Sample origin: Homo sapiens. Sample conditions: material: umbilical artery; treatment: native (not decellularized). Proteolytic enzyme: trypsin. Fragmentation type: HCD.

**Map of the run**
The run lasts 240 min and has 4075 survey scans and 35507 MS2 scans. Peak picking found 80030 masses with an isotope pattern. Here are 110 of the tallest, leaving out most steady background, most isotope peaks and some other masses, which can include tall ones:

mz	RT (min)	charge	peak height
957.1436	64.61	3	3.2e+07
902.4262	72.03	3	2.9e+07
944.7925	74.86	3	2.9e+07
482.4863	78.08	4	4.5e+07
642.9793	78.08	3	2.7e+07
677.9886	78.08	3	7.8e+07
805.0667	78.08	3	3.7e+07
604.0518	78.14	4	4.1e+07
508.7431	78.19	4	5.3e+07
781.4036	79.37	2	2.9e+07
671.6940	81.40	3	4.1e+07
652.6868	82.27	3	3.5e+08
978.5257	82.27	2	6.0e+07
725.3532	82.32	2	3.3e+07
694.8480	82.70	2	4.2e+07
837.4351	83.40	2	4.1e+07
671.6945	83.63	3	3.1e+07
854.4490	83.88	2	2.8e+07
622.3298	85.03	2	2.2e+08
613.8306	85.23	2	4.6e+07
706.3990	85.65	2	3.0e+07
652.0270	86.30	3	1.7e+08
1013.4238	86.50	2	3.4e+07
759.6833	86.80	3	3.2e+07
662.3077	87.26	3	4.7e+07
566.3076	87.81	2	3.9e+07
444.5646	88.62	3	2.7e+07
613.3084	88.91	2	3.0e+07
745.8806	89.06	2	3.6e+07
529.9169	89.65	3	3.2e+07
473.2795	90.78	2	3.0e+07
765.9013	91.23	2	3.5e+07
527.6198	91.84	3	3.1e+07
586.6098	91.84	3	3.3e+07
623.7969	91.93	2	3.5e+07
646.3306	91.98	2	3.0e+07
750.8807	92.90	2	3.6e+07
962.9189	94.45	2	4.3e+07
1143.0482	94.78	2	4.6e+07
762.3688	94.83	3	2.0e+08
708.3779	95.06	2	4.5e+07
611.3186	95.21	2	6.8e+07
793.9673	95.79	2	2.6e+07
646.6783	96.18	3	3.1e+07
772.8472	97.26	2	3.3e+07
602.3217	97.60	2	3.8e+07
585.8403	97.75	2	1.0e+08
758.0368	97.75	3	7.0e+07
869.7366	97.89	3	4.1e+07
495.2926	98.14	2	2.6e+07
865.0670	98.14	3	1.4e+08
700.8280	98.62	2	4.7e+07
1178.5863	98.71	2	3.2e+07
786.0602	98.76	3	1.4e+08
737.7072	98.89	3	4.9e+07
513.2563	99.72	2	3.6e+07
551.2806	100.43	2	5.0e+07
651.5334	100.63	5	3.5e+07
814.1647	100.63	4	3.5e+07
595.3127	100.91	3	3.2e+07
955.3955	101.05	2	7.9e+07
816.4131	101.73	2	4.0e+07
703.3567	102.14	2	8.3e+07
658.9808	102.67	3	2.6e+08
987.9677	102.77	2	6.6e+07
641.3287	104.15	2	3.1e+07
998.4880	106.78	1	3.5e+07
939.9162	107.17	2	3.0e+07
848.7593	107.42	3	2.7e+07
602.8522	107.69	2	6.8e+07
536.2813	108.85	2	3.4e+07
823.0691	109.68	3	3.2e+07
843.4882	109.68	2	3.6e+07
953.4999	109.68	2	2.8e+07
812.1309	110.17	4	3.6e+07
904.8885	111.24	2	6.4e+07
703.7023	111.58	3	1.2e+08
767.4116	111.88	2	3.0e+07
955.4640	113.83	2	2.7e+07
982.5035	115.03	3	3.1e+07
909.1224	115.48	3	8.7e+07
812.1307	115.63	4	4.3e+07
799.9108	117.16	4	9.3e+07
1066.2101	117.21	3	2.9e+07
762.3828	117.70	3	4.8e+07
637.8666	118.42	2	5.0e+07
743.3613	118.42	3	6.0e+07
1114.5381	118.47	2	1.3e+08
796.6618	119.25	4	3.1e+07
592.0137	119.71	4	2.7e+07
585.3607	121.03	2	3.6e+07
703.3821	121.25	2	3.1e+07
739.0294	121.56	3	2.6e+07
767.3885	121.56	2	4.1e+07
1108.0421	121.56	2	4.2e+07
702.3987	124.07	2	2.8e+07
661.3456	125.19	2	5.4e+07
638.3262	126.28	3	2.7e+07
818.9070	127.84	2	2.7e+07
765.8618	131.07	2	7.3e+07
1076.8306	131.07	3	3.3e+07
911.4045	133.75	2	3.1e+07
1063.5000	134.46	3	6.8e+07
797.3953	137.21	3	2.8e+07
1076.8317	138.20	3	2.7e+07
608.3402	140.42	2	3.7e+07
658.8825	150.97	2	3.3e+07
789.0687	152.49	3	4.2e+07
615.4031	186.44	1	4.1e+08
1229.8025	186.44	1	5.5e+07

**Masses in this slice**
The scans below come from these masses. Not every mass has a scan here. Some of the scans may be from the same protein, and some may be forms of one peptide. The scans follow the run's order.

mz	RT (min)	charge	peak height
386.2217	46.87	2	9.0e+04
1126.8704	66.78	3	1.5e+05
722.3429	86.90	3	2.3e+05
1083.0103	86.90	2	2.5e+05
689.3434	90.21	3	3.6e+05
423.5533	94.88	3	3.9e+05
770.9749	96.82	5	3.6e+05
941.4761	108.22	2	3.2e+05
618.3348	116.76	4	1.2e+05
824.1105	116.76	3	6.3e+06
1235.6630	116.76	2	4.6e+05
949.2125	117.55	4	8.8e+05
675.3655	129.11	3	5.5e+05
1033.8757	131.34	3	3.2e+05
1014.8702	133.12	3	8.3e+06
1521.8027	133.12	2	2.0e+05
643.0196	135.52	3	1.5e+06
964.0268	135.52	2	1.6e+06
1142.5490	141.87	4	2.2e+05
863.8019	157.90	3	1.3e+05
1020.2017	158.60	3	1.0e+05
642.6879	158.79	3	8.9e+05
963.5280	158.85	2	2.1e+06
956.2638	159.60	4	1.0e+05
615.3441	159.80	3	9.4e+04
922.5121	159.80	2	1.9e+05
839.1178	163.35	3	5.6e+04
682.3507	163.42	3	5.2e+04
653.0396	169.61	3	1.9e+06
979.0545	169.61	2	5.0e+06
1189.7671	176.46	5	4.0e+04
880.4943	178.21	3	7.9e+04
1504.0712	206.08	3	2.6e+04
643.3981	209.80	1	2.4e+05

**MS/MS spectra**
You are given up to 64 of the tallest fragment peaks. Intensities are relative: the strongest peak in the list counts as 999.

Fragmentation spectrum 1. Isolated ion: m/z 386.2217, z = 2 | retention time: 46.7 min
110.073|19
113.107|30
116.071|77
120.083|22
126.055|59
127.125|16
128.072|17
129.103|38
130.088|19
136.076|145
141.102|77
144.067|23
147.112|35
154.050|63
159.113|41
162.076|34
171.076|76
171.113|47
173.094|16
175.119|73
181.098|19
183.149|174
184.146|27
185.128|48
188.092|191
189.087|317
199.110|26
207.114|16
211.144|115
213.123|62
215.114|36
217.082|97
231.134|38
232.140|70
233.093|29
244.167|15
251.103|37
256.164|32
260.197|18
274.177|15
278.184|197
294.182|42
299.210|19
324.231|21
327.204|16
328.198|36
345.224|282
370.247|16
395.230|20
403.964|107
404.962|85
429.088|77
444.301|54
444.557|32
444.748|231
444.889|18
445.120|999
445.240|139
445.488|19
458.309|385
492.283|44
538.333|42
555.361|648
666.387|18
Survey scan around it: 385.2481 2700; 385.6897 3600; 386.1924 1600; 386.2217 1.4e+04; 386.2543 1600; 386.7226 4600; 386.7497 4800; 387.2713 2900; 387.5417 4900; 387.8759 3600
Proposed sequence: SEPLIGR
Confidence: moderate
Protein: Fibronectin (FN1, P02751), if the peptide is right
Labelled peaks: y5 = 555.361; y4 = 458.309; a2 = 189.087; y3 = 345.224; y5^2 = 278.184; b2 = 217.082; y1 = 175.119; y2 = 232.140; y5-NH3 = 538.333; y2-NH3 = 215.114; y3-NH3 = 328.198; internal PLI = 324.231; y6-H2O = 666.387

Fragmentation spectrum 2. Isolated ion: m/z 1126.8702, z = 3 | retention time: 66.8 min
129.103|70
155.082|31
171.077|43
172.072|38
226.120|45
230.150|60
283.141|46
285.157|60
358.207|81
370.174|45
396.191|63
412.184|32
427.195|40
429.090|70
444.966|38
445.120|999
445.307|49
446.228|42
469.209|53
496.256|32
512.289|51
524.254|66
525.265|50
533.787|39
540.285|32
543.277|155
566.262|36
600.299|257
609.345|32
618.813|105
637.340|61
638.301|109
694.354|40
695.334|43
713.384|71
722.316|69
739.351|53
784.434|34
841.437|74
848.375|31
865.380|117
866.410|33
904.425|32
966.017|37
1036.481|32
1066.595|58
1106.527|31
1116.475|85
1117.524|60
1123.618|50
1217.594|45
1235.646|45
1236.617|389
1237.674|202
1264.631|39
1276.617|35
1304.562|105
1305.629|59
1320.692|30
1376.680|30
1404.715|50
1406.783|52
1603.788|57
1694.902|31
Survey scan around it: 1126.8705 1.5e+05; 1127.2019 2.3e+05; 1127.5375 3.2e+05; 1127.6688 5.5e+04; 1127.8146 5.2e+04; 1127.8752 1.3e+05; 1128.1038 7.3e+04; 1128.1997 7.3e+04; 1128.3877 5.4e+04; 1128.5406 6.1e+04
Proposed sequence: GNVGPQGEP(+15.99)GPP(+15.99)GQQGNP(+15.99)GAQGLP(+15.99)GPQGAIGPP(+15.99)GEK
Confidence: very weak
Protein: Collagen alpha-1(V) chain (COL5A1, P20908), if the peptide is right
Labelled peaks: y13 = 1236.617; y6 = 600.299; y5 = 543.277; y13^2 = 618.813; b14 = 1304.562; y9 = 841.437; y7 = 713.384; y1-H2O = 129.103; b8-NH3 = 722.316; internal PP(+15.99)GQ = 396.191; b8 = 739.351; y5-H2O = 525.265; internal GPQ = 283.141; internal P(+15.99)GAQ = 370.174; y4 = 446.228; internal P(+15.99)GQQ = 427.195; y11^2 = 533.787; b2 = 172.072; y8 = 784.434; internal PQGE = 412.184; y12-NH3 = 1106.527

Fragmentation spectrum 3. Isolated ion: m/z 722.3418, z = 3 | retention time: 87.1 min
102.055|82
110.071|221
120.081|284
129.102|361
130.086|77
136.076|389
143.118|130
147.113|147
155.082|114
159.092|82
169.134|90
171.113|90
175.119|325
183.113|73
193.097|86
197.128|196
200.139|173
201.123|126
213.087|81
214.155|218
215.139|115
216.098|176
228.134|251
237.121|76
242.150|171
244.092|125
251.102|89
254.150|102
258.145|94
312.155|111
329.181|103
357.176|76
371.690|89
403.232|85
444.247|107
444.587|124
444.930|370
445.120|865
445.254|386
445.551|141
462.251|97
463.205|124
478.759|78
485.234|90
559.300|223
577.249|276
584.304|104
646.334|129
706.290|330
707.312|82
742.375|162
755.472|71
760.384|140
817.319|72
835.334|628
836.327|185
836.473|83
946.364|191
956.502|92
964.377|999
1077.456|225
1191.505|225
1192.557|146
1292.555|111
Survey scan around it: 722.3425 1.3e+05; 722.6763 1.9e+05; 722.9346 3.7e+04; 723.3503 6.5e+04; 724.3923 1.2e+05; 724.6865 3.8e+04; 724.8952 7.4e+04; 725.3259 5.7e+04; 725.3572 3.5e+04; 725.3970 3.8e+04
Proposed sequence: QLSSSVTGLTNIEEENC(+57.02)QR
Confidence: very strong
Protein: Ras GTPase-activating-like protein IQGAP1 (IQGAP1, P46940)
Labelled peaks: y7 = 964.377; y6 = 835.334; y5 = 706.290; y1 = 175.119; y4 = 577.249; y8 = 1077.456; y9 = 1191.505; a2 = 214.155; y7-H2O = 946.364; b2 = 242.150; b8-H2O = 742.375; b8 = 760.384; y3 = 463.205; b3-NH3 = 312.155; y10 = 1292.555; b6-H2O = 584.304; b3 = 329.181; internal VTG = 258.145; b10-H2O = 956.502; b5-H2O = 485.234; Imm-E = 102.055; internal NIE = 357.176; y6-H2O = 817.319

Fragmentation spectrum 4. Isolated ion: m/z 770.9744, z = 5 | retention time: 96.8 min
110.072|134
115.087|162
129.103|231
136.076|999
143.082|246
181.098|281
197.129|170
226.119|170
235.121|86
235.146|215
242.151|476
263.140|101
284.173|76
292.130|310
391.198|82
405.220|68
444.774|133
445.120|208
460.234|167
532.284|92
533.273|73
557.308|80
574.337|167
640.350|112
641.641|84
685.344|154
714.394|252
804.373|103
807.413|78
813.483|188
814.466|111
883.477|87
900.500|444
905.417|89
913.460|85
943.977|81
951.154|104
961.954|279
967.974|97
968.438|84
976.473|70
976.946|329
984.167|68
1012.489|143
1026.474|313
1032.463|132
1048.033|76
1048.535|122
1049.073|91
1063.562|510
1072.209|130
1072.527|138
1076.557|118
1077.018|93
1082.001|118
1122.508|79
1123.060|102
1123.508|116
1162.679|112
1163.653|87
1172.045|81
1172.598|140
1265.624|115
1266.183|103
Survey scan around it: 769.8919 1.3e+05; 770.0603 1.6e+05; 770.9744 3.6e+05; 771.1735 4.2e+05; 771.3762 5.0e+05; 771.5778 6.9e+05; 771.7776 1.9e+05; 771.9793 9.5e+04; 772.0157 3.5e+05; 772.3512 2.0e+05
Proposed sequence: AAVYQPQPHPQPPPYGH(+57.02)C(+57.02)VTDSGVVYSVGMQWLK
Confidence: very weak
Lower-ranked matches: AAVYQPQPH(+57.02)PQPPPYGHC(+57.02)VTDSGVVYSVGMQWLK (very weak)
The site of the modification is ambiguous.
Protein: Fibronectin (FN1, P02751), if the peptide is right
Labelled peaks for the leading candidate: Imm-Y = 136.076; b3 = 242.151; b17^2 = 961.954; b2 = 143.082; y1-H2O = 129.103; internal PQPH = 460.234; y4 = 574.337; a2 = 115.087; internal PQPHPQ = 685.344; b10-NH3 = 1072.527; Imm-H = 110.072; y19-NH3^2 = 1082.001; b17^3 = 641.641; b26^3 = 968.438; internal VYQ = 391.198; y20^2 = 1172.045; y4-NH3 = 557.308; b5 = 533.273; b4 = 405.220

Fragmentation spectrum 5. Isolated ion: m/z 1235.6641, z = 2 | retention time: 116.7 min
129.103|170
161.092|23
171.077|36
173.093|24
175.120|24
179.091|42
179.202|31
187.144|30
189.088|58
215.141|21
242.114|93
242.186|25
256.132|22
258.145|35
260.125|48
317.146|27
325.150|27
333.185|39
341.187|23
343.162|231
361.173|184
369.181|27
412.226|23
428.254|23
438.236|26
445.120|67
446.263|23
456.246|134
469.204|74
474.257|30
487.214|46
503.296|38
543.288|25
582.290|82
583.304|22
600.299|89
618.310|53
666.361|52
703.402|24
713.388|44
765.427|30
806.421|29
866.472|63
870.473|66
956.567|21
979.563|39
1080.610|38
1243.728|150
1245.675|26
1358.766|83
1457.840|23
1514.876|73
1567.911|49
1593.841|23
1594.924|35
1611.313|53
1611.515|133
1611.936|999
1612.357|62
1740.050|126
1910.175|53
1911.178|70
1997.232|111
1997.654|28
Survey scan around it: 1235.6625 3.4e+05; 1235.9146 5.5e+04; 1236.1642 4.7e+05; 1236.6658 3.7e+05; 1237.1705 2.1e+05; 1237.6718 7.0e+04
Proposed sequence: STATISGLKPGVDYTITVYAVTGR
Confidence: very strong
Protein: Fibronectin (FN1, P02751)
Labelled peaks: b4-H2O = 343.162; b4 = 361.173; b5-H2O = 456.246; b3-H2O = 242.114; b7-H2O = 600.299; y16^2 = 870.473; y8 = 866.472; b2 = 189.088; b7 = 618.310; y6 = 666.361; b3 = 260.125; b8-H2O = 713.388; y3 = 333.185; y9 = 979.563; y10 = 1080.610; y5 = 503.296; b2-H2O = 171.077; internal ISG = 258.145; b5 = 474.257; y7 = 765.427; y15^2 = 806.421; internal PGVD = 369.181; y1 = 175.120; a5 = 446.263; y15-H2O = 1593.841; a2 = 161.092

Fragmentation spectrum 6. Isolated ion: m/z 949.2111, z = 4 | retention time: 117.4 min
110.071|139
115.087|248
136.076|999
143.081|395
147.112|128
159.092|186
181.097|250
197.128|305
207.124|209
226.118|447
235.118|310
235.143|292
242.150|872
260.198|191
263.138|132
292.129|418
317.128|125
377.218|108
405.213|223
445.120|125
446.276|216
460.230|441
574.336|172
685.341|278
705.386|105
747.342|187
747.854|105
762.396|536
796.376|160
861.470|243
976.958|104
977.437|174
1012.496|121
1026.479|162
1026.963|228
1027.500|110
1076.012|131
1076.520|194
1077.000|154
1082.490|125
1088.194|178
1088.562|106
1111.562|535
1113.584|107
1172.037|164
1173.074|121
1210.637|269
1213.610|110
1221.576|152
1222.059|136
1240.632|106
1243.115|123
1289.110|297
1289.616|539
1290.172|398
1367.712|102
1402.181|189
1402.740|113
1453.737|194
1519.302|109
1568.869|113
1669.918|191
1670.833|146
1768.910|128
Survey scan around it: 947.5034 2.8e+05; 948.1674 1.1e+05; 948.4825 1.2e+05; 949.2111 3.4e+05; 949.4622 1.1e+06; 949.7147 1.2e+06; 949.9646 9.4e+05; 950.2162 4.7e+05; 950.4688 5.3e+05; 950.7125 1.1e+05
Proposed sequence: AAVYQPQPHPQPPPYGHC(+57.02)VTDSGVVYSVGMQWLK
Confidence: strong
Protein: Fibronectin (FN1, P02751)
Labelled peaks: Imm-Y = 136.076; b3 = 242.150; y23^2+i = 1289.616; y6 = 762.396; y9 = 1111.562; internal QP = 226.118; internal PQPH = 460.230; internal YQ = 292.129; b2 = 143.081; internal PH = 235.118; y23^2 = 1289.110; internal VY-CO = 235.143; internal PQPHPQ = 685.341; y10 = 1210.637; a2 = 115.087; y7 = 861.470; b4 = 405.213; y3 = 446.276; internal PH-CO = 207.124; y13 = 1453.737; y2 = 260.198; Imm-W = 159.092; y4 = 574.336; Imm-H = 110.071; internal VY = 263.138; y16 = 1768.910; y1 = 147.112; internal GMQ = 317.128; a4 = 377.218; y5 = 705.386

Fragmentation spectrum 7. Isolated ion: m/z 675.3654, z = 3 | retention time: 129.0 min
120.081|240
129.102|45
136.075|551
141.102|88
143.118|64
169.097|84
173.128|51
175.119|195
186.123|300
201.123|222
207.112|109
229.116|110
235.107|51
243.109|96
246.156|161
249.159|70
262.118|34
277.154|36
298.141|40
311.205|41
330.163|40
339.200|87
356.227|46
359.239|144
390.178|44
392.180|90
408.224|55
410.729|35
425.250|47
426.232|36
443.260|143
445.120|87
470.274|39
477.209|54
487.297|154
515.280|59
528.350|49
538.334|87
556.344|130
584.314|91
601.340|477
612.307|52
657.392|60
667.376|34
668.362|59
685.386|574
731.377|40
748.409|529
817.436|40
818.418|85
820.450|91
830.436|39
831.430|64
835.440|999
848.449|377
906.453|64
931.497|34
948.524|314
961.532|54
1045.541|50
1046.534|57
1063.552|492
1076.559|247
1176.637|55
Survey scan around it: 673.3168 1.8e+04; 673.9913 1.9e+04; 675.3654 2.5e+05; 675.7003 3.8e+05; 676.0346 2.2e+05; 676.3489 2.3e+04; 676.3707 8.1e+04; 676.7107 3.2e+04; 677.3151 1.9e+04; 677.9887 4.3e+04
Proposed sequence: (+57.02)-GLKSLEYLDLSFNQIAR
Confidence: moderate
Lower-ranked matches: GLK(+57.02)SLEYLDLSFNQIAR (very weak)
The site of the modification is ambiguous.
Protein: Lumican (LUM, P51884), if the peptide is right
Labelled peaks for the leading candidate: y7 = 835.440; b6 = 685.386; Imm-Y = 136.075; y6 = 748.409; y9 = 1063.552; y5 = 601.340; b7 = 848.449; y8 = 948.524; b9 = 1076.559; Imm-F = 120.081; internal SL = 201.123; y1 = 175.119; y2 = 246.156; y4 = 487.297; y3 = 359.239; b4 = 443.260; b5 = 556.344; internal LD = 229.116; internal SF-CO = 207.112; internal NQ = 243.109; y5-NH3 = 584.314; a7 = 820.450; internal YLD = 392.180; b5-H2O = 538.334; b3-NH3 = 339.200; y7-NH3 = 818.418; internal YL-CO = 249.159; b7-NH3 = 831.430; a6 = 657.392; b6-NH3 = 668.362; y10 = 1176.637; b8 = 961.532; internal SFNQ = 477.209; internal SL-CO = 173.128; internal SF = 235.107; y9-H2O = 1045.541; a5 = 528.350; b4-H2O = 425.250; b3 = 356.227; internal FNQ = 390.178; y6-NH3 = 731.377; y7-H2O = 817.436; internal SLE = 330.163; b7-H2O = 830.436; y4-NH3 = 470.274; b4-NH3 = 426.232; internal YL = 277.154; b6-H2O = 667.376; internal FN = 262.118; y8-NH3 = 931.497

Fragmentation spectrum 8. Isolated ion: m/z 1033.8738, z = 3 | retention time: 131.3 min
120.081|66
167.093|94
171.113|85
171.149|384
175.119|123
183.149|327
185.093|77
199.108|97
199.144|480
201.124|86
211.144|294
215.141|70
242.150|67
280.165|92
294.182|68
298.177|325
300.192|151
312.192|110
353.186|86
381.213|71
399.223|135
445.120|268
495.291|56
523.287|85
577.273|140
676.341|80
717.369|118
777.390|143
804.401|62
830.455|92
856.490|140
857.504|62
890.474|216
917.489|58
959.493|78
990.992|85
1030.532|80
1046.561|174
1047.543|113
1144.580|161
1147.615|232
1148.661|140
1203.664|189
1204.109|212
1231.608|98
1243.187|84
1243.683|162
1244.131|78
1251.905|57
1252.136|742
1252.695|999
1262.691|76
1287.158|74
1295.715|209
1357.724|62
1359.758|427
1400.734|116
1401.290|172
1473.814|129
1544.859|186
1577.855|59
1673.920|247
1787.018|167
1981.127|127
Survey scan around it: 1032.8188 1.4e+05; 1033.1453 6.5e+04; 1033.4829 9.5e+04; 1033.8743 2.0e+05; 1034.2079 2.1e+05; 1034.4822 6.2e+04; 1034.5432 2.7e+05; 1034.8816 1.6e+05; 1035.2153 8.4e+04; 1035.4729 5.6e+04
Proposed sequence: VVTPLSPPTNLH(+57.02)LEANPDTGVLTVSWER
Confidence: very weak
Protein: Fibronectin (FN1, P02751), if the peptide is right
Labelled peaks: y22^2 = 1252.136; b2 = 199.144; a2 = 171.149; internal VTP = 298.177; y10 = 1147.615; y7 = 890.474; b12-H2O = 1295.715; y9 = 1046.561; b3 = 300.192; y6 = 777.390; y4 = 577.273; internal TPLS = 399.223; y1 = 175.119; internal PPTNLH(+57.02) = 717.369; y18^2 = 1047.543; internal TPL = 312.192; internal VTP-H2O = 280.165; internal PPTNL = 523.287; y17^2 = 990.992; y5 = 676.341; internal TPL-H2O = 294.182

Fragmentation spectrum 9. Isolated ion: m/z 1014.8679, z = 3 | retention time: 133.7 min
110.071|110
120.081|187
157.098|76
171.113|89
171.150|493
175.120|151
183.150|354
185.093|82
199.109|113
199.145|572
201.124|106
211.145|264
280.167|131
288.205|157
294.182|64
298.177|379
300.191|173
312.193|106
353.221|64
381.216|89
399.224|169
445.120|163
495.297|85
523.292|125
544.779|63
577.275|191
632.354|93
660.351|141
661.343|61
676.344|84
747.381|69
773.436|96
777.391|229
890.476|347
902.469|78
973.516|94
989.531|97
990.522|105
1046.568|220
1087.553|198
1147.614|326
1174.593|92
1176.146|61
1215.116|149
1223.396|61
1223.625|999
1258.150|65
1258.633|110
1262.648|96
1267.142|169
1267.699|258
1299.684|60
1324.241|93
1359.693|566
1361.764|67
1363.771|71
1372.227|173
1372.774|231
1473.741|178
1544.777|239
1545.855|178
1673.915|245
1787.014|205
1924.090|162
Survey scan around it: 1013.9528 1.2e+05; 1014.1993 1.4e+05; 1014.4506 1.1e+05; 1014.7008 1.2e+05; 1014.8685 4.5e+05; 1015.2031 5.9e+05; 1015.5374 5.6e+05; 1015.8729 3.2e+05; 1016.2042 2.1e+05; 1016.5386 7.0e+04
Proposed sequence: VVTPLSPPTNLHLEANPDTGVLTVSWER
Confidence: very strong
Protein: Fibronectin (FN1, P02751)
Labelled peaks: y22^2 = 1223.625; b2 = 199.145; y12 = 1359.693; a2 = 171.150; internal VTP = 298.177; internal PL-CO = 183.150; y7 = 890.476; y10 = 1147.614; internal PL = 211.145; y14 = 1544.777; y6 = 777.391; y9 = 1046.568; y4 = 577.275; y13 = 1473.741; b3 = 300.191; internal TPLS = 399.224; y23^2 = 1267.142; y1 = 175.120; y22-NH3^2 = 1215.116; internal PPTNLH = 660.351; internal VTP-H2O = 280.167; internal PPTNL = 523.292; internal TP = 199.109; y23-NH3^2 = 1258.633; Imm-H = 110.071; internal VT = 201.124; internal TPL = 312.193; y11 = 1262.648; internal TP-CO = 171.113; y5 = 676.344; internal SP = 185.093; internal GV = 157.098; internal TPL-H2O = 294.182

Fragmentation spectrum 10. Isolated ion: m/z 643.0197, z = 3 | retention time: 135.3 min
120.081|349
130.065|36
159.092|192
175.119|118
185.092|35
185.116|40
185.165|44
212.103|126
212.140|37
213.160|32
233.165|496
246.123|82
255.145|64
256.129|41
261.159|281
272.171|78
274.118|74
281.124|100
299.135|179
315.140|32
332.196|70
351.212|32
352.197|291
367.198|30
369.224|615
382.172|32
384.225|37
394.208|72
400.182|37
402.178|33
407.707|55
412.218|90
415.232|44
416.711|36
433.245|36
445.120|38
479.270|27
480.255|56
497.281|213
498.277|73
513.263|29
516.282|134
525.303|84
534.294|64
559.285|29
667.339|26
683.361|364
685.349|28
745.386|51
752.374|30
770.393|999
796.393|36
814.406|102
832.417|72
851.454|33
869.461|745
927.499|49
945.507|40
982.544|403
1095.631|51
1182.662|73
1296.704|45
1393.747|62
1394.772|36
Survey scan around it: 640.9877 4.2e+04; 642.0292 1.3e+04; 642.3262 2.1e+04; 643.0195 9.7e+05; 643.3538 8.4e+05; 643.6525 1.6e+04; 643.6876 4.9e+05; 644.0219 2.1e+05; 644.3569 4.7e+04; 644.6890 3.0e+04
Proposed sequence: FLATTPNSLLVSWQPPR
Confidence: very strong
Protein: Fibronectin (FN1, P02751)
Labelled peaks: y6 = 770.393; y7 = 869.461; y3 = 369.224; a2 = 233.165; y8 = 982.544; y5 = 683.361; Imm-F = 120.081; y3-NH3 = 352.197; b2 = 261.159; y4 = 497.281; Imm-W = 159.092; internal PNS = 299.135; b5-H2O = 516.282; internal PN = 212.103; y1 = 175.119; b8-H2O = 814.406; internal PNS-H2O = 281.124; internal PNSL = 412.218; internal PNSLL = 525.303; internal SW-CO = 246.123; y2 = 272.171; internal SW = 274.118; y10 = 1182.662; b8 = 832.417; b3 = 332.196; b5 = 534.294; y2-NH3 = 255.145; y12 = 1393.747; y4-NH3 = 480.255; y9 = 1095.631; b7 = 745.386; b9-H2O = 927.499; y11 = 1296.704; internal LV-CO = 185.165; b4-H2O = 415.232; b9 = 945.507; y3^2 = 185.116; internal TPNS = 400.182; b4 = 433.245; internal SWQ = 402.178; y7-H2O = 851.454; internal LV = 213.160; y3-H2O = 351.212; y4-H2O = 479.270

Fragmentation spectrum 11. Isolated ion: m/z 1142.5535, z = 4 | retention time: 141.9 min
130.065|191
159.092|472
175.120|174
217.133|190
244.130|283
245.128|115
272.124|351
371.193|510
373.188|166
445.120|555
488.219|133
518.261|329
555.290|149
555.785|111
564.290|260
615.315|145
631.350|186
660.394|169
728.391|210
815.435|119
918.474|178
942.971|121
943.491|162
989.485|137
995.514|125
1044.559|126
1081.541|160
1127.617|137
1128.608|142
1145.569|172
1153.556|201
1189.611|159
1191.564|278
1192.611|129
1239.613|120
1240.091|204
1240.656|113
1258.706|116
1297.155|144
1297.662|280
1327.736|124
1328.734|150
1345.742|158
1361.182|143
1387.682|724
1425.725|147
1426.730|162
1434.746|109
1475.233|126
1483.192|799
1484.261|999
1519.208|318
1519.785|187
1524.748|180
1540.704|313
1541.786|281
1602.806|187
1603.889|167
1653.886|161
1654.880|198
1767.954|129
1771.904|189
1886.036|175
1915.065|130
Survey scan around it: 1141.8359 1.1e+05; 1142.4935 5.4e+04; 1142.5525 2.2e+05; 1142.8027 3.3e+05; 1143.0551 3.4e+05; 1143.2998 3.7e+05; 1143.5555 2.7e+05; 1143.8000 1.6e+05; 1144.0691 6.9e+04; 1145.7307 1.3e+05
Proposed sequence: KTGQEALSQTTISWAPFQDTSEYIISC(+57.02)HPVGTDEEPLQFR
Confidence: strong
Protein: a variant or close relative of Fibronectin (FN1, P02751)
Labelled peaks: y25^2 = 1483.192; y12 = 1387.682; Imm-W = 159.092; y10 = 1191.564; b11-H2O^2 = 564.290; b7 = 728.391; b15 = 1602.806; y13 = 1524.748; y7 = 918.474; y1 = 175.120; b11 = 1145.569; y5 = 660.394; internal PFQ = 373.188; b9 = 943.491; b6 = 615.315; internal PFQD = 488.219; b8 = 815.435; b12-H2O = 1240.656

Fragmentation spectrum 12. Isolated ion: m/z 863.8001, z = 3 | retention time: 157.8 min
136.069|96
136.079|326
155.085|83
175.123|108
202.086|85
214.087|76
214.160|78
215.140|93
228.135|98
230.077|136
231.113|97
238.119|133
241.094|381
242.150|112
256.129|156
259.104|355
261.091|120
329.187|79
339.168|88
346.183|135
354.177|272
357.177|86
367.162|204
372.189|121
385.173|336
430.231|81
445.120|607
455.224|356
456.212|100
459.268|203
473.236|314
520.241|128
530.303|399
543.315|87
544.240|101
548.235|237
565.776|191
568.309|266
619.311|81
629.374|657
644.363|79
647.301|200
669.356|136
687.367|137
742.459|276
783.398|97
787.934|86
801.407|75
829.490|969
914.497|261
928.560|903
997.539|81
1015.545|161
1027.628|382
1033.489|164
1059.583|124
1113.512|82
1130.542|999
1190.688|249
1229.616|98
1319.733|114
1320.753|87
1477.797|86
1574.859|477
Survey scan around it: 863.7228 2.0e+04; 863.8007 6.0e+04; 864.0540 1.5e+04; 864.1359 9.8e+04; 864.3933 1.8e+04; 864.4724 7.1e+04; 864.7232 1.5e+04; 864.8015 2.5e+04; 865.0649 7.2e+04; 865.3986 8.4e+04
Proposed sequence: (+57.02)-NSITLTNLTPGTEYVVSIVALNGR
Confidence: moderate
Protein: Fibronectin (FN1, P02751), if the peptide is right
Labelled peaks: y8 = 829.490; y9 = 928.560; y6 = 629.374; y15 = 1574.859; y5 = 530.303; y10 = 1027.628; b2-H2O = 241.094; b4-H2O = 455.224; b2 = 259.104; internal PGTE = 385.173; b4 = 473.236; y7 = 742.459; b3-H2O = 354.177; b5-H2O = 568.309; b8 = 914.497; y11 = 1190.688; internal PGTEY = 548.235; y4 = 459.268; internal PGTEYV = 647.301; b9 = 1015.545; internal TPG = 256.129; b6 = 687.367; b6-H2O = 669.356; y3 = 346.183; internal TPG-H2O = 238.119; b3 = 372.189; y12 = 1319.733; b4-NH3 = 456.212; internal NL = 228.135; b7-H2O = 783.398; a2 = 231.113; internal IT = 215.140; y14 = 1477.797; internal TPGT = 357.177; y15^2 = 787.934; internal TLTN = 430.231; b9-H2O = 997.539; b7 = 801.407

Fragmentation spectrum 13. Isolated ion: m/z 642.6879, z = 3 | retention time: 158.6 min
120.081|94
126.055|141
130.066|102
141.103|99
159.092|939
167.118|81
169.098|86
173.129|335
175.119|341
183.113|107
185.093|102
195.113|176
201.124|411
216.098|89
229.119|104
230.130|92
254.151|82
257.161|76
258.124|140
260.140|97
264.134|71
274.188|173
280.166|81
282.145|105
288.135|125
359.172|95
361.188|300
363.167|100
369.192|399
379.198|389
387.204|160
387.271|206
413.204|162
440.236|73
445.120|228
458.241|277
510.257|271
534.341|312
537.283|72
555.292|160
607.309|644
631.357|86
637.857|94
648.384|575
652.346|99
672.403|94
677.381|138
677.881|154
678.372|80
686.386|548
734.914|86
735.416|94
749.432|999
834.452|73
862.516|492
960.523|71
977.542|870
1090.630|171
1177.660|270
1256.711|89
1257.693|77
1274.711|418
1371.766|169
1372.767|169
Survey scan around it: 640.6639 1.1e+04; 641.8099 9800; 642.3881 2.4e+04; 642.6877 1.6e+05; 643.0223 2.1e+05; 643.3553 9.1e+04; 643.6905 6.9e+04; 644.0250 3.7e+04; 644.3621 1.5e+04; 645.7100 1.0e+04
Proposed sequence: VTWAPPPSIDLTNFLVR
Confidence: very strong
Protein: Fibronectin (FN1, P02751)
Labelled peaks: y6 = 749.432; Imm-W = 159.092; y8 = 977.542; internal PPPSID = 607.309; y5 = 648.384; y12^2 = 686.386; y7 = 862.516; y11 = 1274.711; b2 = 201.124; b3-H2O = 369.192; internal PPPS = 379.198; y1 = 175.119; a2 = 173.129; y4 = 534.341; b4 = 458.241; internal PPSID = 510.257; y10 = 1177.660; y3 = 387.271; internal PP = 195.113; y2 = 274.188; y9 = 1090.630; y12 = 1371.766; y12+i = 1372.767; internal PSID = 413.204; b5 = 555.292; b3 = 387.204; y12-H2O^2+i = 677.881; internal WA = 258.124; y12-H2O^2 = 677.381; internal TW = 288.135; b2-H2O = 183.113; internal PPS = 282.145; internal ID = 229.119; internal PS = 185.093; internal TNF = 363.167; internal AP-CO = 141.103; b6 = 652.346; internal TW-CO = 260.140; internal TWA = 359.172; Imm-F = 120.081; y13^2+i = 735.416; y11^2 = 637.857; internal WA-CO = 230.130; internal TN = 216.098; y11-H2O = 1256.711; internal AP = 169.098; y5-NH3 = 631.357; y13^2 = 734.914; internal PP-CO = 167.118; y11-NH3 = 1257.693; y2-NH3 = 257.161; b5-H2O = 537.283; y8-NH3 = 960.523; internal PPS-H2O = 264.134

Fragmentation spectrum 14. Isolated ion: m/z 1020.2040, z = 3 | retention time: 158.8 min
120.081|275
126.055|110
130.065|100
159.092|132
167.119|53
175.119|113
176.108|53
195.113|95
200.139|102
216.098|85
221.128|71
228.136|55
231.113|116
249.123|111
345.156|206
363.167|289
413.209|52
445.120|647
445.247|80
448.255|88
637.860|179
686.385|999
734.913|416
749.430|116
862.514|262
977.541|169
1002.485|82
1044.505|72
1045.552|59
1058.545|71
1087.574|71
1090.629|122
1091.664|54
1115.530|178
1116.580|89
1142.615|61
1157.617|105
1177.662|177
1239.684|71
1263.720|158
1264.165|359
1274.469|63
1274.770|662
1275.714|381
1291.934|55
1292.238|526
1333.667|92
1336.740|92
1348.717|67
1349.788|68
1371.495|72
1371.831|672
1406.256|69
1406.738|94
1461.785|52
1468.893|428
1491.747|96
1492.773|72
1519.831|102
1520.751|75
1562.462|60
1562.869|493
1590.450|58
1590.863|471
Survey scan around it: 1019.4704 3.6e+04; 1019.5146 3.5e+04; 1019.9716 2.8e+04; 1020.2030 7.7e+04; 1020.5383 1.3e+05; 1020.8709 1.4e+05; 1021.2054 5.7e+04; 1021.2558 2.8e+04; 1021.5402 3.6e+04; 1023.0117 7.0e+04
Against scan 13, the neutral mass is about 1132.55 Da heavier. Shared peaks include that scan's y6, y7, y8, y9, y10, y11^2, y12^2 and y13^2. Shifted by that mass: scan 13's b2 to 1333.667 (b12 here).
Proposed sequence: FTNIGPDTMRVTWAPPPSIDLTNFLVR
Confidence: very strong
Protein: Fibronectin (FN1, P02751)
Labelled peaks: y12^2 = 686.385; y13^2 = 734.913; b3 = 363.167; Imm-F = 120.081; y7 = 862.514; b3-H2O = 345.156; y11^2 = 637.860; b10-H2O = 1115.530; y10 = 1177.662; y8 = 977.541; Imm-W = 159.092; y9 = 1090.629; b2-H2O = 231.113; y6 = 749.430; y1 = 175.119; b2 = 249.123; y20^2 = 1157.617; b12 = 1333.667; a2 = 221.128; y24^2 = 1348.717

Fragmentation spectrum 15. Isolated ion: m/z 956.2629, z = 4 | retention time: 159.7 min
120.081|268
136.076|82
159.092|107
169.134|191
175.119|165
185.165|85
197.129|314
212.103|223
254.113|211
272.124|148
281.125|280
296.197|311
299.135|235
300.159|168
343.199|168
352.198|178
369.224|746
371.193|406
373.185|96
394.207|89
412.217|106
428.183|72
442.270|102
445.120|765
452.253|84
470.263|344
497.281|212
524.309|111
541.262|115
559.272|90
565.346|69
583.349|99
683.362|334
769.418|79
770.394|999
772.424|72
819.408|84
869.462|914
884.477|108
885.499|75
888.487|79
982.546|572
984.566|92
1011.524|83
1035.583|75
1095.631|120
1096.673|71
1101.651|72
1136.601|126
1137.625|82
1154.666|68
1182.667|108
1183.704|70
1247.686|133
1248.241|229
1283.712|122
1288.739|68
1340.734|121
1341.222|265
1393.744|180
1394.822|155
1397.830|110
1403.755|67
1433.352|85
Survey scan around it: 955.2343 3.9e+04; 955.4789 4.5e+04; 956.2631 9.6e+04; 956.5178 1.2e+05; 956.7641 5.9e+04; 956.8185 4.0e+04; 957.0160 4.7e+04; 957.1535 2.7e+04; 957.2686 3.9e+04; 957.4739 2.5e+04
Proposed sequence: SSPVVIDASTAIDAPSNLRFLATTPNSLLVSWQPPR with an M+1 precursor
Confidence: strong
Protein: Fibronectin (FN1, P02751)
Labelled peaks: y6 = 770.394; y7 = 869.462; y3 = 369.224; y8 = 982.546; b4 = 371.193; b5 = 470.263; y5 = 683.362; internal PV = 197.129; internal PVV = 296.197; internal PSN-H2O = 281.125; Imm-F = 120.081; internal PSN = 299.135; internal PN = 212.103; y4 = 497.281; b3-H2O = 254.113; internal PV-CO = 169.134; y12 = 1393.744; y3-NH3 = 352.198; a4 = 343.199; y1 = 175.119; b3 = 272.124; y22^2 = 1247.686; y24^2 = 1340.734; y9 = 1095.631; internal PVVID = 524.309; y10 = 1182.667; Imm-W = 159.092; internal PSNL = 412.217; b6 = 583.349; internal VSW = 373.185; b5-H2O = 452.253; b8 = 769.418

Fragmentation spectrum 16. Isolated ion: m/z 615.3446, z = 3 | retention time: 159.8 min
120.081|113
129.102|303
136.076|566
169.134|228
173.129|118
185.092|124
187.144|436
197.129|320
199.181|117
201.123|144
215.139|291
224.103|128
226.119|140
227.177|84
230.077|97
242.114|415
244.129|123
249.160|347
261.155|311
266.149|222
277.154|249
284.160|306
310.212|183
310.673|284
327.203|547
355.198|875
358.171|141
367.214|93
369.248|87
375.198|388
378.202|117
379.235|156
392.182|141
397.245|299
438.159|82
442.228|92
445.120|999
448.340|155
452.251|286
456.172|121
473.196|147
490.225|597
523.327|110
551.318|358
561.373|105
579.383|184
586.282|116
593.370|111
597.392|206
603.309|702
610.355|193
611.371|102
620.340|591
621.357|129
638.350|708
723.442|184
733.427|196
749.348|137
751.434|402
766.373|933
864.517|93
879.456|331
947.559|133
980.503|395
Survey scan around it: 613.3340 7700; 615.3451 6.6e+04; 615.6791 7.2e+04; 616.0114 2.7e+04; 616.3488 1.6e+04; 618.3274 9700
Proposed sequence: PSGLPVSLLTLYLDNNK
Confidence: very strong
Protein: Lumican (LUM, P51884)
Labelled peaks: y6 = 766.373; b4 = 355.198; b7 = 638.350; y5 = 603.309; y4 = 490.225; b7-H2O = 620.340; Imm-Y = 136.076; a4 = 327.203; internal LT-CO = 187.144; b3 = 242.114; b8 = 751.434; y8 = 980.503; y3 = 375.198; b6 = 551.318; internal LY-CO = 249.160; y7 = 879.456; internal PV = 197.129; y2 = 261.155; internal PVS = 284.160; y1-H2O = 129.102; internal LPVS = 397.245; internal LT = 215.139; b5 = 452.251; internal LY = 277.154; internal PV-CO = 169.134; internal PVS-H2O = 266.149; b8-H2O = 733.427; a7 = 610.355; a8 = 723.442; internal LPV = 310.212; y4-NH3 = 473.196; internal SL = 201.123; y3-NH3 = 358.171; internal YLD = 392.182; y6-NH3 = 749.348; b10-H2O = 947.559; b3-H2O = 224.103; b2 = 185.092; y2-NH3 = 244.129; internal SL-CO = 173.129; internal TLY = 378.202; internal LL-CO = 199.181; y5-NH3 = 586.282; a6 = 523.327; internal DN = 230.077; b9 = 864.517; internal LL = 227.177

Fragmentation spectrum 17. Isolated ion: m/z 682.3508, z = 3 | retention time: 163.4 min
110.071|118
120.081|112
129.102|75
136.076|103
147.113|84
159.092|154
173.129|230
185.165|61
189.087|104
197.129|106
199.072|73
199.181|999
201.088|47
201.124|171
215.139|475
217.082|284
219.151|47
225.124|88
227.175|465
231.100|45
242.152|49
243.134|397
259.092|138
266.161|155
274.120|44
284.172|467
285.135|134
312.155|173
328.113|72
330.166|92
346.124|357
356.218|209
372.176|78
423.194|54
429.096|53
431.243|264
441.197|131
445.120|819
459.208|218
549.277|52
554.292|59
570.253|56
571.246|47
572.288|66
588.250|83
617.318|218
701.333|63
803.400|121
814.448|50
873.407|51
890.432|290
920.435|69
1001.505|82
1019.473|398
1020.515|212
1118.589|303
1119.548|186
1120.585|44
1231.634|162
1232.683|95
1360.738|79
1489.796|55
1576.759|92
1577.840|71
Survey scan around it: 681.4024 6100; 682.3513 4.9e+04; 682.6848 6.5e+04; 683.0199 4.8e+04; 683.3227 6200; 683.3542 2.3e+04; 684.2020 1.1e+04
Proposed sequence: LLELSEELVESWWFHK
Confidence: very strong
Protein: Protein disulfide isomerase CRELD1 (CRELD1, Q96HD1)
Labelled peaks: a2 = 199.181; y2 = 284.172; b2 = 227.175; y7 = 1019.473; internal SEE = 346.124; y6 = 890.432; y3 = 431.243; y4 = 617.318; internal ELSE = 459.208; b3 = 356.218; internal ELS-H2O = 312.155; y9 = 1231.634; y2-H2O = 266.161; Imm-W = 159.092; y5 = 803.400; Imm-H = 110.071; Imm-F = 120.081; internal ELS = 330.166; y1 = 147.113; internal EEL = 372.176; y1-H2O = 129.102; internal SEE-H2O = 328.113; y6-NH3 = 873.407

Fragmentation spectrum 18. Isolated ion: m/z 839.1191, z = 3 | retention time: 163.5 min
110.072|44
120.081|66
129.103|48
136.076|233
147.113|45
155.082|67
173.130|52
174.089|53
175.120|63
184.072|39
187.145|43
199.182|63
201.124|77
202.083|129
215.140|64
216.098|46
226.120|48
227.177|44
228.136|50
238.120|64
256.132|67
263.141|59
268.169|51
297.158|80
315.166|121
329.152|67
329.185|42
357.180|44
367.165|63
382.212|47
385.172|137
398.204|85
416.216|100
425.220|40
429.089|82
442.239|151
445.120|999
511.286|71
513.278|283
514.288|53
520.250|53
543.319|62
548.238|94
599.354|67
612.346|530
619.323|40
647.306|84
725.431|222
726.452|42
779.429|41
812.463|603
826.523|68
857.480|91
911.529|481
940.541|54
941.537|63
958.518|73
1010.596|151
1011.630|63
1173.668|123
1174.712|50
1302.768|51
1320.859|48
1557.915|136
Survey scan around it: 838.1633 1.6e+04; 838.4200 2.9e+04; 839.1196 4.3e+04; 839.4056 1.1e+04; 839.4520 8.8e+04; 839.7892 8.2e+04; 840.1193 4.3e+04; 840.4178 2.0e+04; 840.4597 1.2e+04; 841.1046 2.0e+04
Proposed sequence: NSITLTNLTPGTEYVVSIVALN(-17.03)GR
Confidence: moderate
Protein: Fibronectin (FN1, P02751), if the peptide is right
Labelled peaks: y8 = 812.463; y6 = 612.346; y9 = 911.529; y5 = 513.278; Imm-Y = 136.076; y7 = 725.431; y4 = 442.239; y10 = 1010.596; internal PGTE = 385.172; b2 = 202.083; y11 = 1173.668; b3 = 315.166; b4 = 416.216; internal PGTEY = 548.238; b8 = 857.480; b4-H2O = 398.204; internal PGTEYV = 647.306; b3-H2O = 297.158; internal SI = 201.124; b9 = 958.518; b5-H2O = 511.286; y3 = 329.152; internal PG = 155.082; internal IT = 215.140; y1 = 175.120; internal YV = 263.141; a2 = 174.089; internal SI-CO = 173.130; internal NL = 228.136; internal TN = 216.098; internal IT-CO = 187.145; y15^2 = 779.429; y4-NH3 = 425.220; b2-H2O = 184.072

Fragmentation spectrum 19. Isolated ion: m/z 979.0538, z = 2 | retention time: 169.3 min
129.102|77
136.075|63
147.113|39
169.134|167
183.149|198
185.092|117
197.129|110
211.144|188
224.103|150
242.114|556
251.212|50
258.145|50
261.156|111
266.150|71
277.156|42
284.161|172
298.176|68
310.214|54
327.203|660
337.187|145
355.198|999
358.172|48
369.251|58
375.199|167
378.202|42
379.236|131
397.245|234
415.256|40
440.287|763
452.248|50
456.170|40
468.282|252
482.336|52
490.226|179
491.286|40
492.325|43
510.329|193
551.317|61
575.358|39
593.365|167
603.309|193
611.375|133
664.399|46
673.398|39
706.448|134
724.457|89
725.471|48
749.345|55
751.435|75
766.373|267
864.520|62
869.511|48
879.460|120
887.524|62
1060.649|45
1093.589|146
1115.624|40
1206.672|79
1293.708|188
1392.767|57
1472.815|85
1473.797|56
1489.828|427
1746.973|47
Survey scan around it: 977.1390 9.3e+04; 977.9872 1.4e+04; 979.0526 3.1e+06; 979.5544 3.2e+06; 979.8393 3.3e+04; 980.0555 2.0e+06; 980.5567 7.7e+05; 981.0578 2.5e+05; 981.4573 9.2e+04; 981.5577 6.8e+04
Relative to scan 16, the neutral mass is about 113.08 Da heavier. The peaks in common include scan 16's y2, y3, y4, y5, y6 and y7. Shifted by that mass: scan 16's b2 to 298.176 (b3 here), b3 to 355.198 (b4 here), b4 to 468.282 (b5 here), b6 to 664.399 (b7 here), b7 to 751.435 (b8 here).
Proposed sequence: LPSGLPVSLLTLYLDNNK
Confidence: very strong
Protein: Lumican (LUM, P51884)
Labelled peaks: b4 = 355.198; a5 = 440.287; a4 = 327.203; internal PSG = 242.114; y13 = 1489.828; y6 = 766.373; b5 = 468.282; internal LPVS = 397.245; a2 = 183.149; internal PVSLL = 510.329; y5 = 603.309; y11 = 1293.708; b2 = 211.144; y4 = 490.226; internal PVS = 284.161; y3 = 375.199; internal PV-CO = 169.134; internal PSG-H2O = 224.103; y9 = 1093.589; b4-H2O = 337.187; internal PVSLLT = 611.375; y7 = 879.460; internal PS = 185.092; y2 = 261.156; internal PV = 197.129; y10 = 1206.672; y1-H2O = 129.102; b8 = 751.435; internal PVS-H2O = 266.150; b3 = 298.176; Imm-Y = 136.075; b9 = 864.520; internal PSGLPV = 551.317; y12 = 1392.767; y6-NH3 = 749.345; internal LPV = 310.214; internal SGL = 258.145; internal PSGLP = 452.248; y3-NH3 = 358.172; y16 = 1746.973; b7 = 664.399; b11-H2O = 1060.649; internal TLY = 378.202; internal LY = 277.156; internal SLLT = 415.256; internal LTLY = 491.286; y1 = 147.113

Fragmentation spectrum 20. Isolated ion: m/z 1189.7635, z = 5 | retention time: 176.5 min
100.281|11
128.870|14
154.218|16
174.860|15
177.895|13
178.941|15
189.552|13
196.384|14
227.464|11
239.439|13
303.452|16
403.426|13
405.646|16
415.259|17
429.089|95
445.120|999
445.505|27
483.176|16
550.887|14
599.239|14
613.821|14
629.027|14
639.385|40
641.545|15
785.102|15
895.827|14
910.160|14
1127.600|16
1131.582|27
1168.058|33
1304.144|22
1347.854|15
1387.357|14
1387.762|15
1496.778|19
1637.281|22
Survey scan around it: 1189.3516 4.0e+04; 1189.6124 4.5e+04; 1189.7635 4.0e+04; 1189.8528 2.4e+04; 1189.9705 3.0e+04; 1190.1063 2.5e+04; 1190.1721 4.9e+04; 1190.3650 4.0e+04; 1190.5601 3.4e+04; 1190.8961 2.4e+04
Proposed sequence: none found

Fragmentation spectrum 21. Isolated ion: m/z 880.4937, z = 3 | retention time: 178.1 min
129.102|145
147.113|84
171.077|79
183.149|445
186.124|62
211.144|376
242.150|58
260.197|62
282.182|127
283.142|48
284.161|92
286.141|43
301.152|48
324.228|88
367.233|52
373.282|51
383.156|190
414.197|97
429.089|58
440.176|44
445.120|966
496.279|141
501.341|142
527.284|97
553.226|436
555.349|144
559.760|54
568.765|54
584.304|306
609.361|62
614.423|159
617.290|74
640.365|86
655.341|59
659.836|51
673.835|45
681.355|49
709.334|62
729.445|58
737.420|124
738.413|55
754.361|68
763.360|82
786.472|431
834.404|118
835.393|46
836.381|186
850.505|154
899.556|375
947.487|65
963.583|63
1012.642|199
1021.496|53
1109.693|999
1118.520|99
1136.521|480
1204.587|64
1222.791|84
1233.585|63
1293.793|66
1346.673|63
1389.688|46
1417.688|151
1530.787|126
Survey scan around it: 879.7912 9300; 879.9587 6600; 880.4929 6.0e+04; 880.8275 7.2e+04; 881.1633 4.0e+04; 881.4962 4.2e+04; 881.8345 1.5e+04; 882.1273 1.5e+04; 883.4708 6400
Proposed sequence: DGKP(+15.99)GLP(+15.99)GPP(+15.99)GDPIALPLLGDIGALLK
Confidence: moderate
Lower-ranked matches: DGKP(+15.99)GLPGP(+15.99)P(+15.99)GDPIALPLLGDIGALLK (very weak)
The site of the modification is ambiguous.
Protein: Collagen alpha-1(XIX) chain (COL19A1, Q14993), if the peptide is right
Labelled peaks for the leading candidate: y11 = 1109.693; b12 = 1136.521; internal PI-CO = 183.149; internal P(+15.99)GPP(+15.99)GD = 553.226; y8 = 786.472; internal PI = 211.144; y9 = 899.556; b6 = 584.304; y10 = 1012.642; internal PP(+15.99)GD = 383.156; y6 = 614.423; b15 = 1417.688; y1-H2O = 129.102; y11^2 = 555.349; y5 = 501.341; internal PLLGD = 496.279; internal PIA = 282.182; b16 = 1530.787; b9-NH3 = 834.404; b12-H2O = 1118.520; b4 = 414.197; internal P(+15.99)GL = 284.161; internal LPL = 324.228; y12 = 1222.791; y1 = 147.113; internal P(+15.99)G = 171.077; b13^2 = 617.290; b14 = 1346.673; b13 = 1233.585; internal GK = 186.124; y2 = 260.197; internal PLLGDI = 609.361; internal KP(+15.99) = 242.150; y7 = 729.445; b12^2 = 568.765; b12-H2O^2 = 559.760; b11 = 1021.496; y3 = 373.282; b3 = 301.152; b3-H2O = 283.142; b14^2 = 673.835; internal LGD = 286.141

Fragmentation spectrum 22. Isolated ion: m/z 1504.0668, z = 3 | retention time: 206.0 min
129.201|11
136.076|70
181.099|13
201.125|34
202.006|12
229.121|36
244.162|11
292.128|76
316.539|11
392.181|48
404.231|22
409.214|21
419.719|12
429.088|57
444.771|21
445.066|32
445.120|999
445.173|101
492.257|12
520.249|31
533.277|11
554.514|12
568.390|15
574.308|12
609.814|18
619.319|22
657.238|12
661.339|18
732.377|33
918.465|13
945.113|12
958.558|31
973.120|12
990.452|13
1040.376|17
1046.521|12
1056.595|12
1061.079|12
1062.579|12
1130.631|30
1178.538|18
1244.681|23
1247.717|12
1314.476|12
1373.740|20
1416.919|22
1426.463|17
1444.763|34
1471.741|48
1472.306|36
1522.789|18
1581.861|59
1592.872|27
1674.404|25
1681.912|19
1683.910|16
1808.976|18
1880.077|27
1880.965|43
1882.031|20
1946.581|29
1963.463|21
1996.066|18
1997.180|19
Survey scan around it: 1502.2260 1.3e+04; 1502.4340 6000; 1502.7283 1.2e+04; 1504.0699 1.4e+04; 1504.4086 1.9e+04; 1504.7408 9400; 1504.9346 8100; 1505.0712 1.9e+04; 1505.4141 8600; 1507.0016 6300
Proposed sequence: DLYQVSNTELYEIFTC(+57.02)LGELGAIAQVHAEN(+0.98)GDIIAQEQTR
Confidence: weak
Protein: Dihydropyrimidinase-related protein 3 (DPYSL3, Q14195), if the peptide is right
Labelled peaks: Imm-Y = 136.076; y27^2 = 1471.741; b2 = 229.121; a2 = 201.125; y6 = 732.377; b4 = 520.249; y8 = 958.558; b5 = 619.319; y3 = 404.231; y5 = 661.339; a4 = 492.257; y4 = 533.277

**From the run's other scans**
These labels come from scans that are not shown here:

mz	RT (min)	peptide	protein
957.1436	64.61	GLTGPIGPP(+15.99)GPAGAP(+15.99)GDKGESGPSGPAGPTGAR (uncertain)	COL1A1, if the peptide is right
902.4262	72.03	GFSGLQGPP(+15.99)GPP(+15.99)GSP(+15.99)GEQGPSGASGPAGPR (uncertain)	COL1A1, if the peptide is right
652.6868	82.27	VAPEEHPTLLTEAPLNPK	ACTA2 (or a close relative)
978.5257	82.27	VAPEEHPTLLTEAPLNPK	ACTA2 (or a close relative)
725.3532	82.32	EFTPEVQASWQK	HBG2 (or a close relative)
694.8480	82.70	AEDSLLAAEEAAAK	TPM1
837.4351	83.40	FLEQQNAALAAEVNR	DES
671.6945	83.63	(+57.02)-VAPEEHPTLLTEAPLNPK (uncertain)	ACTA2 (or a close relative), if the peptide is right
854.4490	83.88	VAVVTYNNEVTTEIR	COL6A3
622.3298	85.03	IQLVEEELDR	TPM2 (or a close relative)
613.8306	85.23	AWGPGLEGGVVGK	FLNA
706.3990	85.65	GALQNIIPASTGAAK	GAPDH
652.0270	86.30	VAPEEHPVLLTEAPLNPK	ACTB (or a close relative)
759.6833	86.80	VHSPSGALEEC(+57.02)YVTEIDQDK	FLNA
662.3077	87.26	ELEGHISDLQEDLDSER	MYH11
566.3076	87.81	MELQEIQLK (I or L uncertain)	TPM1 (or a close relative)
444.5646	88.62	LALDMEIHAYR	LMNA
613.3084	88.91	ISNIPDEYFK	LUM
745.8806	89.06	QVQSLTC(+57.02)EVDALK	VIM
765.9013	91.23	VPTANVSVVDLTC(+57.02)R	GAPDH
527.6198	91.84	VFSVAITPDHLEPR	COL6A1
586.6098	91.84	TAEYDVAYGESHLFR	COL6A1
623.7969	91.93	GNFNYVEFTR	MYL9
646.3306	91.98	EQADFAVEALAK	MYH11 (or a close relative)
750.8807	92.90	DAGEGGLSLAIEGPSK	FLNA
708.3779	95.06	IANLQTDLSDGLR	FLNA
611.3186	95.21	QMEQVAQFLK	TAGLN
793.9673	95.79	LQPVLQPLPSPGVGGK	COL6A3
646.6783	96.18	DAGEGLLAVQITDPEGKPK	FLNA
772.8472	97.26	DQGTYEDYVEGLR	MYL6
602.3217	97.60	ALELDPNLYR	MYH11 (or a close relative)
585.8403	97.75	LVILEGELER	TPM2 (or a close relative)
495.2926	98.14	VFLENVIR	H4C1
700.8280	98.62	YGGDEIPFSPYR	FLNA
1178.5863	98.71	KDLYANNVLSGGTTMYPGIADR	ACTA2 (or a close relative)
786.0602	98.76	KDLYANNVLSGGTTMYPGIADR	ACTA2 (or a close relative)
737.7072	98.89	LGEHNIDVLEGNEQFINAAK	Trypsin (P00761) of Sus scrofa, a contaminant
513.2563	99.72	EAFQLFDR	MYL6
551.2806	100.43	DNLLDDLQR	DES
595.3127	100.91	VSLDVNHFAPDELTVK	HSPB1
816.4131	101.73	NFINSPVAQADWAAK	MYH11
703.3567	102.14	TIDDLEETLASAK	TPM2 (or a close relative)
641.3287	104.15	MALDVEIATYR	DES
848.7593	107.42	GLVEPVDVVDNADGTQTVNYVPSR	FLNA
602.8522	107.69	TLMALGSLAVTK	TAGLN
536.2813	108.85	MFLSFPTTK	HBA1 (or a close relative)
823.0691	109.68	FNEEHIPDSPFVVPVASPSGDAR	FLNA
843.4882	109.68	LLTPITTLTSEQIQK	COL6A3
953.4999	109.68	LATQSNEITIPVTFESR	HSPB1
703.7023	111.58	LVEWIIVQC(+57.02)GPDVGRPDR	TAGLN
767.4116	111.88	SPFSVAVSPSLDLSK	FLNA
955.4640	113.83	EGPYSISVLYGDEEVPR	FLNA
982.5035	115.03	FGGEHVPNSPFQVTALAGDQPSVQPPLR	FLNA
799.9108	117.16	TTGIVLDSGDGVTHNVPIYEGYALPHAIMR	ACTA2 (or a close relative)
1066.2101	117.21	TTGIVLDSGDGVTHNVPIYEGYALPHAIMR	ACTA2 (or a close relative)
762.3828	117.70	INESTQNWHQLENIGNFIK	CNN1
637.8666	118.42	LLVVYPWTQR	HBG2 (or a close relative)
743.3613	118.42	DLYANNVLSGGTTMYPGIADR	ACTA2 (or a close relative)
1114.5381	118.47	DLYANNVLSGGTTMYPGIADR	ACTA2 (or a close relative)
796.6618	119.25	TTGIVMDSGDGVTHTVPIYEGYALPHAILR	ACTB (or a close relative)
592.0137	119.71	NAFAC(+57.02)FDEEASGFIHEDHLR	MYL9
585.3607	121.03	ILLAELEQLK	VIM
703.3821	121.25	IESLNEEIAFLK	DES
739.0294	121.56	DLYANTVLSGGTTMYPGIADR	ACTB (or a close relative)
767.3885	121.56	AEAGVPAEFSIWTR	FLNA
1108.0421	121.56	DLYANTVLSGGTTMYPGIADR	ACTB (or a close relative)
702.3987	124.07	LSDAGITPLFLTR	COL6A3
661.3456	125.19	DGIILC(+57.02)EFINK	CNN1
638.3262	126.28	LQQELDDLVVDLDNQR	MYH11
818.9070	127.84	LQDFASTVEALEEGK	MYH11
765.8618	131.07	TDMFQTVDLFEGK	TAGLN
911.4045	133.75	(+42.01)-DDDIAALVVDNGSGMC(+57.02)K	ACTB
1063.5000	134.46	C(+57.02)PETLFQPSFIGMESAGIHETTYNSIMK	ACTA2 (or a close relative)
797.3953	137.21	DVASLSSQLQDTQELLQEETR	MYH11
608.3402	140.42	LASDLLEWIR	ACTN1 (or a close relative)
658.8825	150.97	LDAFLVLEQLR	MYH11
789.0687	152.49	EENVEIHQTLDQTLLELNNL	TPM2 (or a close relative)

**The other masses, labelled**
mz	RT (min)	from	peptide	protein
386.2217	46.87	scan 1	SEPLIGR (uncertain)	FN1, if the peptide is right
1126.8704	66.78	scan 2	GNVGPQGEP(+15.99)GPP(+15.99)GQQGNP(+15.99)GAQGLP(+15.99)GPQGAIGPP(+15.99)GEK (only a guess)	COL5A1, if the peptide is right
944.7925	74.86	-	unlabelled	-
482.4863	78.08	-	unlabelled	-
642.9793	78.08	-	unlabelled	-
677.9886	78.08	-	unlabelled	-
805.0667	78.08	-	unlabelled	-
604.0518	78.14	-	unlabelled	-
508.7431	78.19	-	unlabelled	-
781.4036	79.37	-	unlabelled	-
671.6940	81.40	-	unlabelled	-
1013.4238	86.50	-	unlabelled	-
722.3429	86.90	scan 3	QLSSSVTGLTNIEEENC(+57.02)QR	IQGAP1
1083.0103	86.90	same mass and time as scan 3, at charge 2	QLSSSVTGLTNIEEENC(+57.02)QR	IQGAP1
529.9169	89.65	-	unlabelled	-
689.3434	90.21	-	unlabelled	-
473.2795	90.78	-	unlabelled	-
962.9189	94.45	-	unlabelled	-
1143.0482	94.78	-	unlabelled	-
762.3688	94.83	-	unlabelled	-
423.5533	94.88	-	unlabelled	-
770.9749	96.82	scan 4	AAVYQPQPHPQPPPYGH(+57.02)C(+57.02)VTDSGVVYSVGMQWLK (only a guess)	FN1, if the peptide is right
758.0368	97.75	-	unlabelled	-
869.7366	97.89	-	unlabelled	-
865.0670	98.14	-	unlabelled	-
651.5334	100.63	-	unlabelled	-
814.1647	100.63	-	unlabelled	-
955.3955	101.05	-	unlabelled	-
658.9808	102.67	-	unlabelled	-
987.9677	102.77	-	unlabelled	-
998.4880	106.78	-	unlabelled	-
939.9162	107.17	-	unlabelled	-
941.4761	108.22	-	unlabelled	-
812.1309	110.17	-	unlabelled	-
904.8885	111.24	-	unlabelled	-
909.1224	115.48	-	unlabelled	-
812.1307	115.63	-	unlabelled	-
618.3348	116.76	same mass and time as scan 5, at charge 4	STATISGLKPGVDYTITVYAVTGR	FN1
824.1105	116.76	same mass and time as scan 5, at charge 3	STATISGLKPGVDYTITVYAVTGR	FN1
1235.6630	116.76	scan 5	STATISGLKPGVDYTITVYAVTGR	FN1
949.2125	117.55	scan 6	AAVYQPQPHPQPPPYGHC(+57.02)VTDSGVVYSVGMQWLK	FN1
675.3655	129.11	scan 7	(+57.02)-GLKSLEYLDLSFNQIAR (uncertain)	LUM, if the peptide is right
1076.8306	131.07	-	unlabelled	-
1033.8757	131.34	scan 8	VVTPLSPPTNLH(+57.02)LEANPDTGVLTVSWER (only a guess)	FN1, if the peptide is right
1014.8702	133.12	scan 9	VVTPLSPPTNLHLEANPDTGVLTVSWER	FN1
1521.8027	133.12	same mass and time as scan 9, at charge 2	VVTPLSPPTNLHLEANPDTGVLTVSWER	FN1
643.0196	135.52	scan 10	FLATTPNSLLVSWQPPR	FN1
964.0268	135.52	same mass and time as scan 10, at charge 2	FLATTPNSLLVSWQPPR	FN1
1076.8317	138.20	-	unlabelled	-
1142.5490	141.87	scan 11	KTGQEALSQTTISWAPFQDTSEYIISC(+57.02)HPVGTDEEPLQFR	a variant or close relative of FN1
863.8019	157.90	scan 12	(+57.02)-NSITLTNLTPGTEYVVSIVALNGR (uncertain)	FN1, if the peptide is right
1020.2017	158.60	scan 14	FTNIGPDTMRVTWAPPPSIDLTNFLVR	FN1
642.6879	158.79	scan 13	VTWAPPPSIDLTNFLVR	FN1
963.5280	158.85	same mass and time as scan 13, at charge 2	VTWAPPPSIDLTNFLVR	FN1
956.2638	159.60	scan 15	SSPVVIDASTAIDAPSNLRFLATTPNSLLVSWQPPR with an M+1 precursor	FN1
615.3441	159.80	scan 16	PSGLPVSLLTLYLDNNK	LUM
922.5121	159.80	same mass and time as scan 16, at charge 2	PSGLPVSLLTLYLDNNK	LUM
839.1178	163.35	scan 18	NSITLTNLTPGTEYVVSIVALN(-17.03)GR (uncertain)	FN1, if the peptide is right
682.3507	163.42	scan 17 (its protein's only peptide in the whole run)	LLELSEELVESWWFHK	CRELD1 (rests on one peptide)
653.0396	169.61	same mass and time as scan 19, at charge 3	LPSGLPVSLLTLYLDNNK	LUM
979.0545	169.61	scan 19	LPSGLPVSLLTLYLDNNK	LUM
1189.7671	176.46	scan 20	unlabelled	-
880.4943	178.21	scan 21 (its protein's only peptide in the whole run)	DGKP(+15.99)GLP(+15.99)GPP(+15.99)GDPIALPLLGDIGALLK (uncertain)	COL19A1, if the peptide is right (rests on one peptide)
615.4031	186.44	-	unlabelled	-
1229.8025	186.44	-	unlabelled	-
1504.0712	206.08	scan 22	DLYQVSNTELYEIFTC(+57.02)LGELGAIAQVHAEN(+0.98)GDIIAQEQTR (uncertain)	DPYSL3, if the peptide is right
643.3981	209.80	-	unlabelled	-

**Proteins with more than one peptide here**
- Scans 5, 6, 9, 10, 11, 13, 14 and 15: 8 peptides of Fibronectin (FN1, P02751) or of its close relatives. Scans 1, 4, 8, 12 and 18 may belong here too.
- Scans 16 and 19: 2 peptides of Lumican (LUM, P51884). These scans cover residues 199-216 of its 338 residues. Scan 7 may belong here too.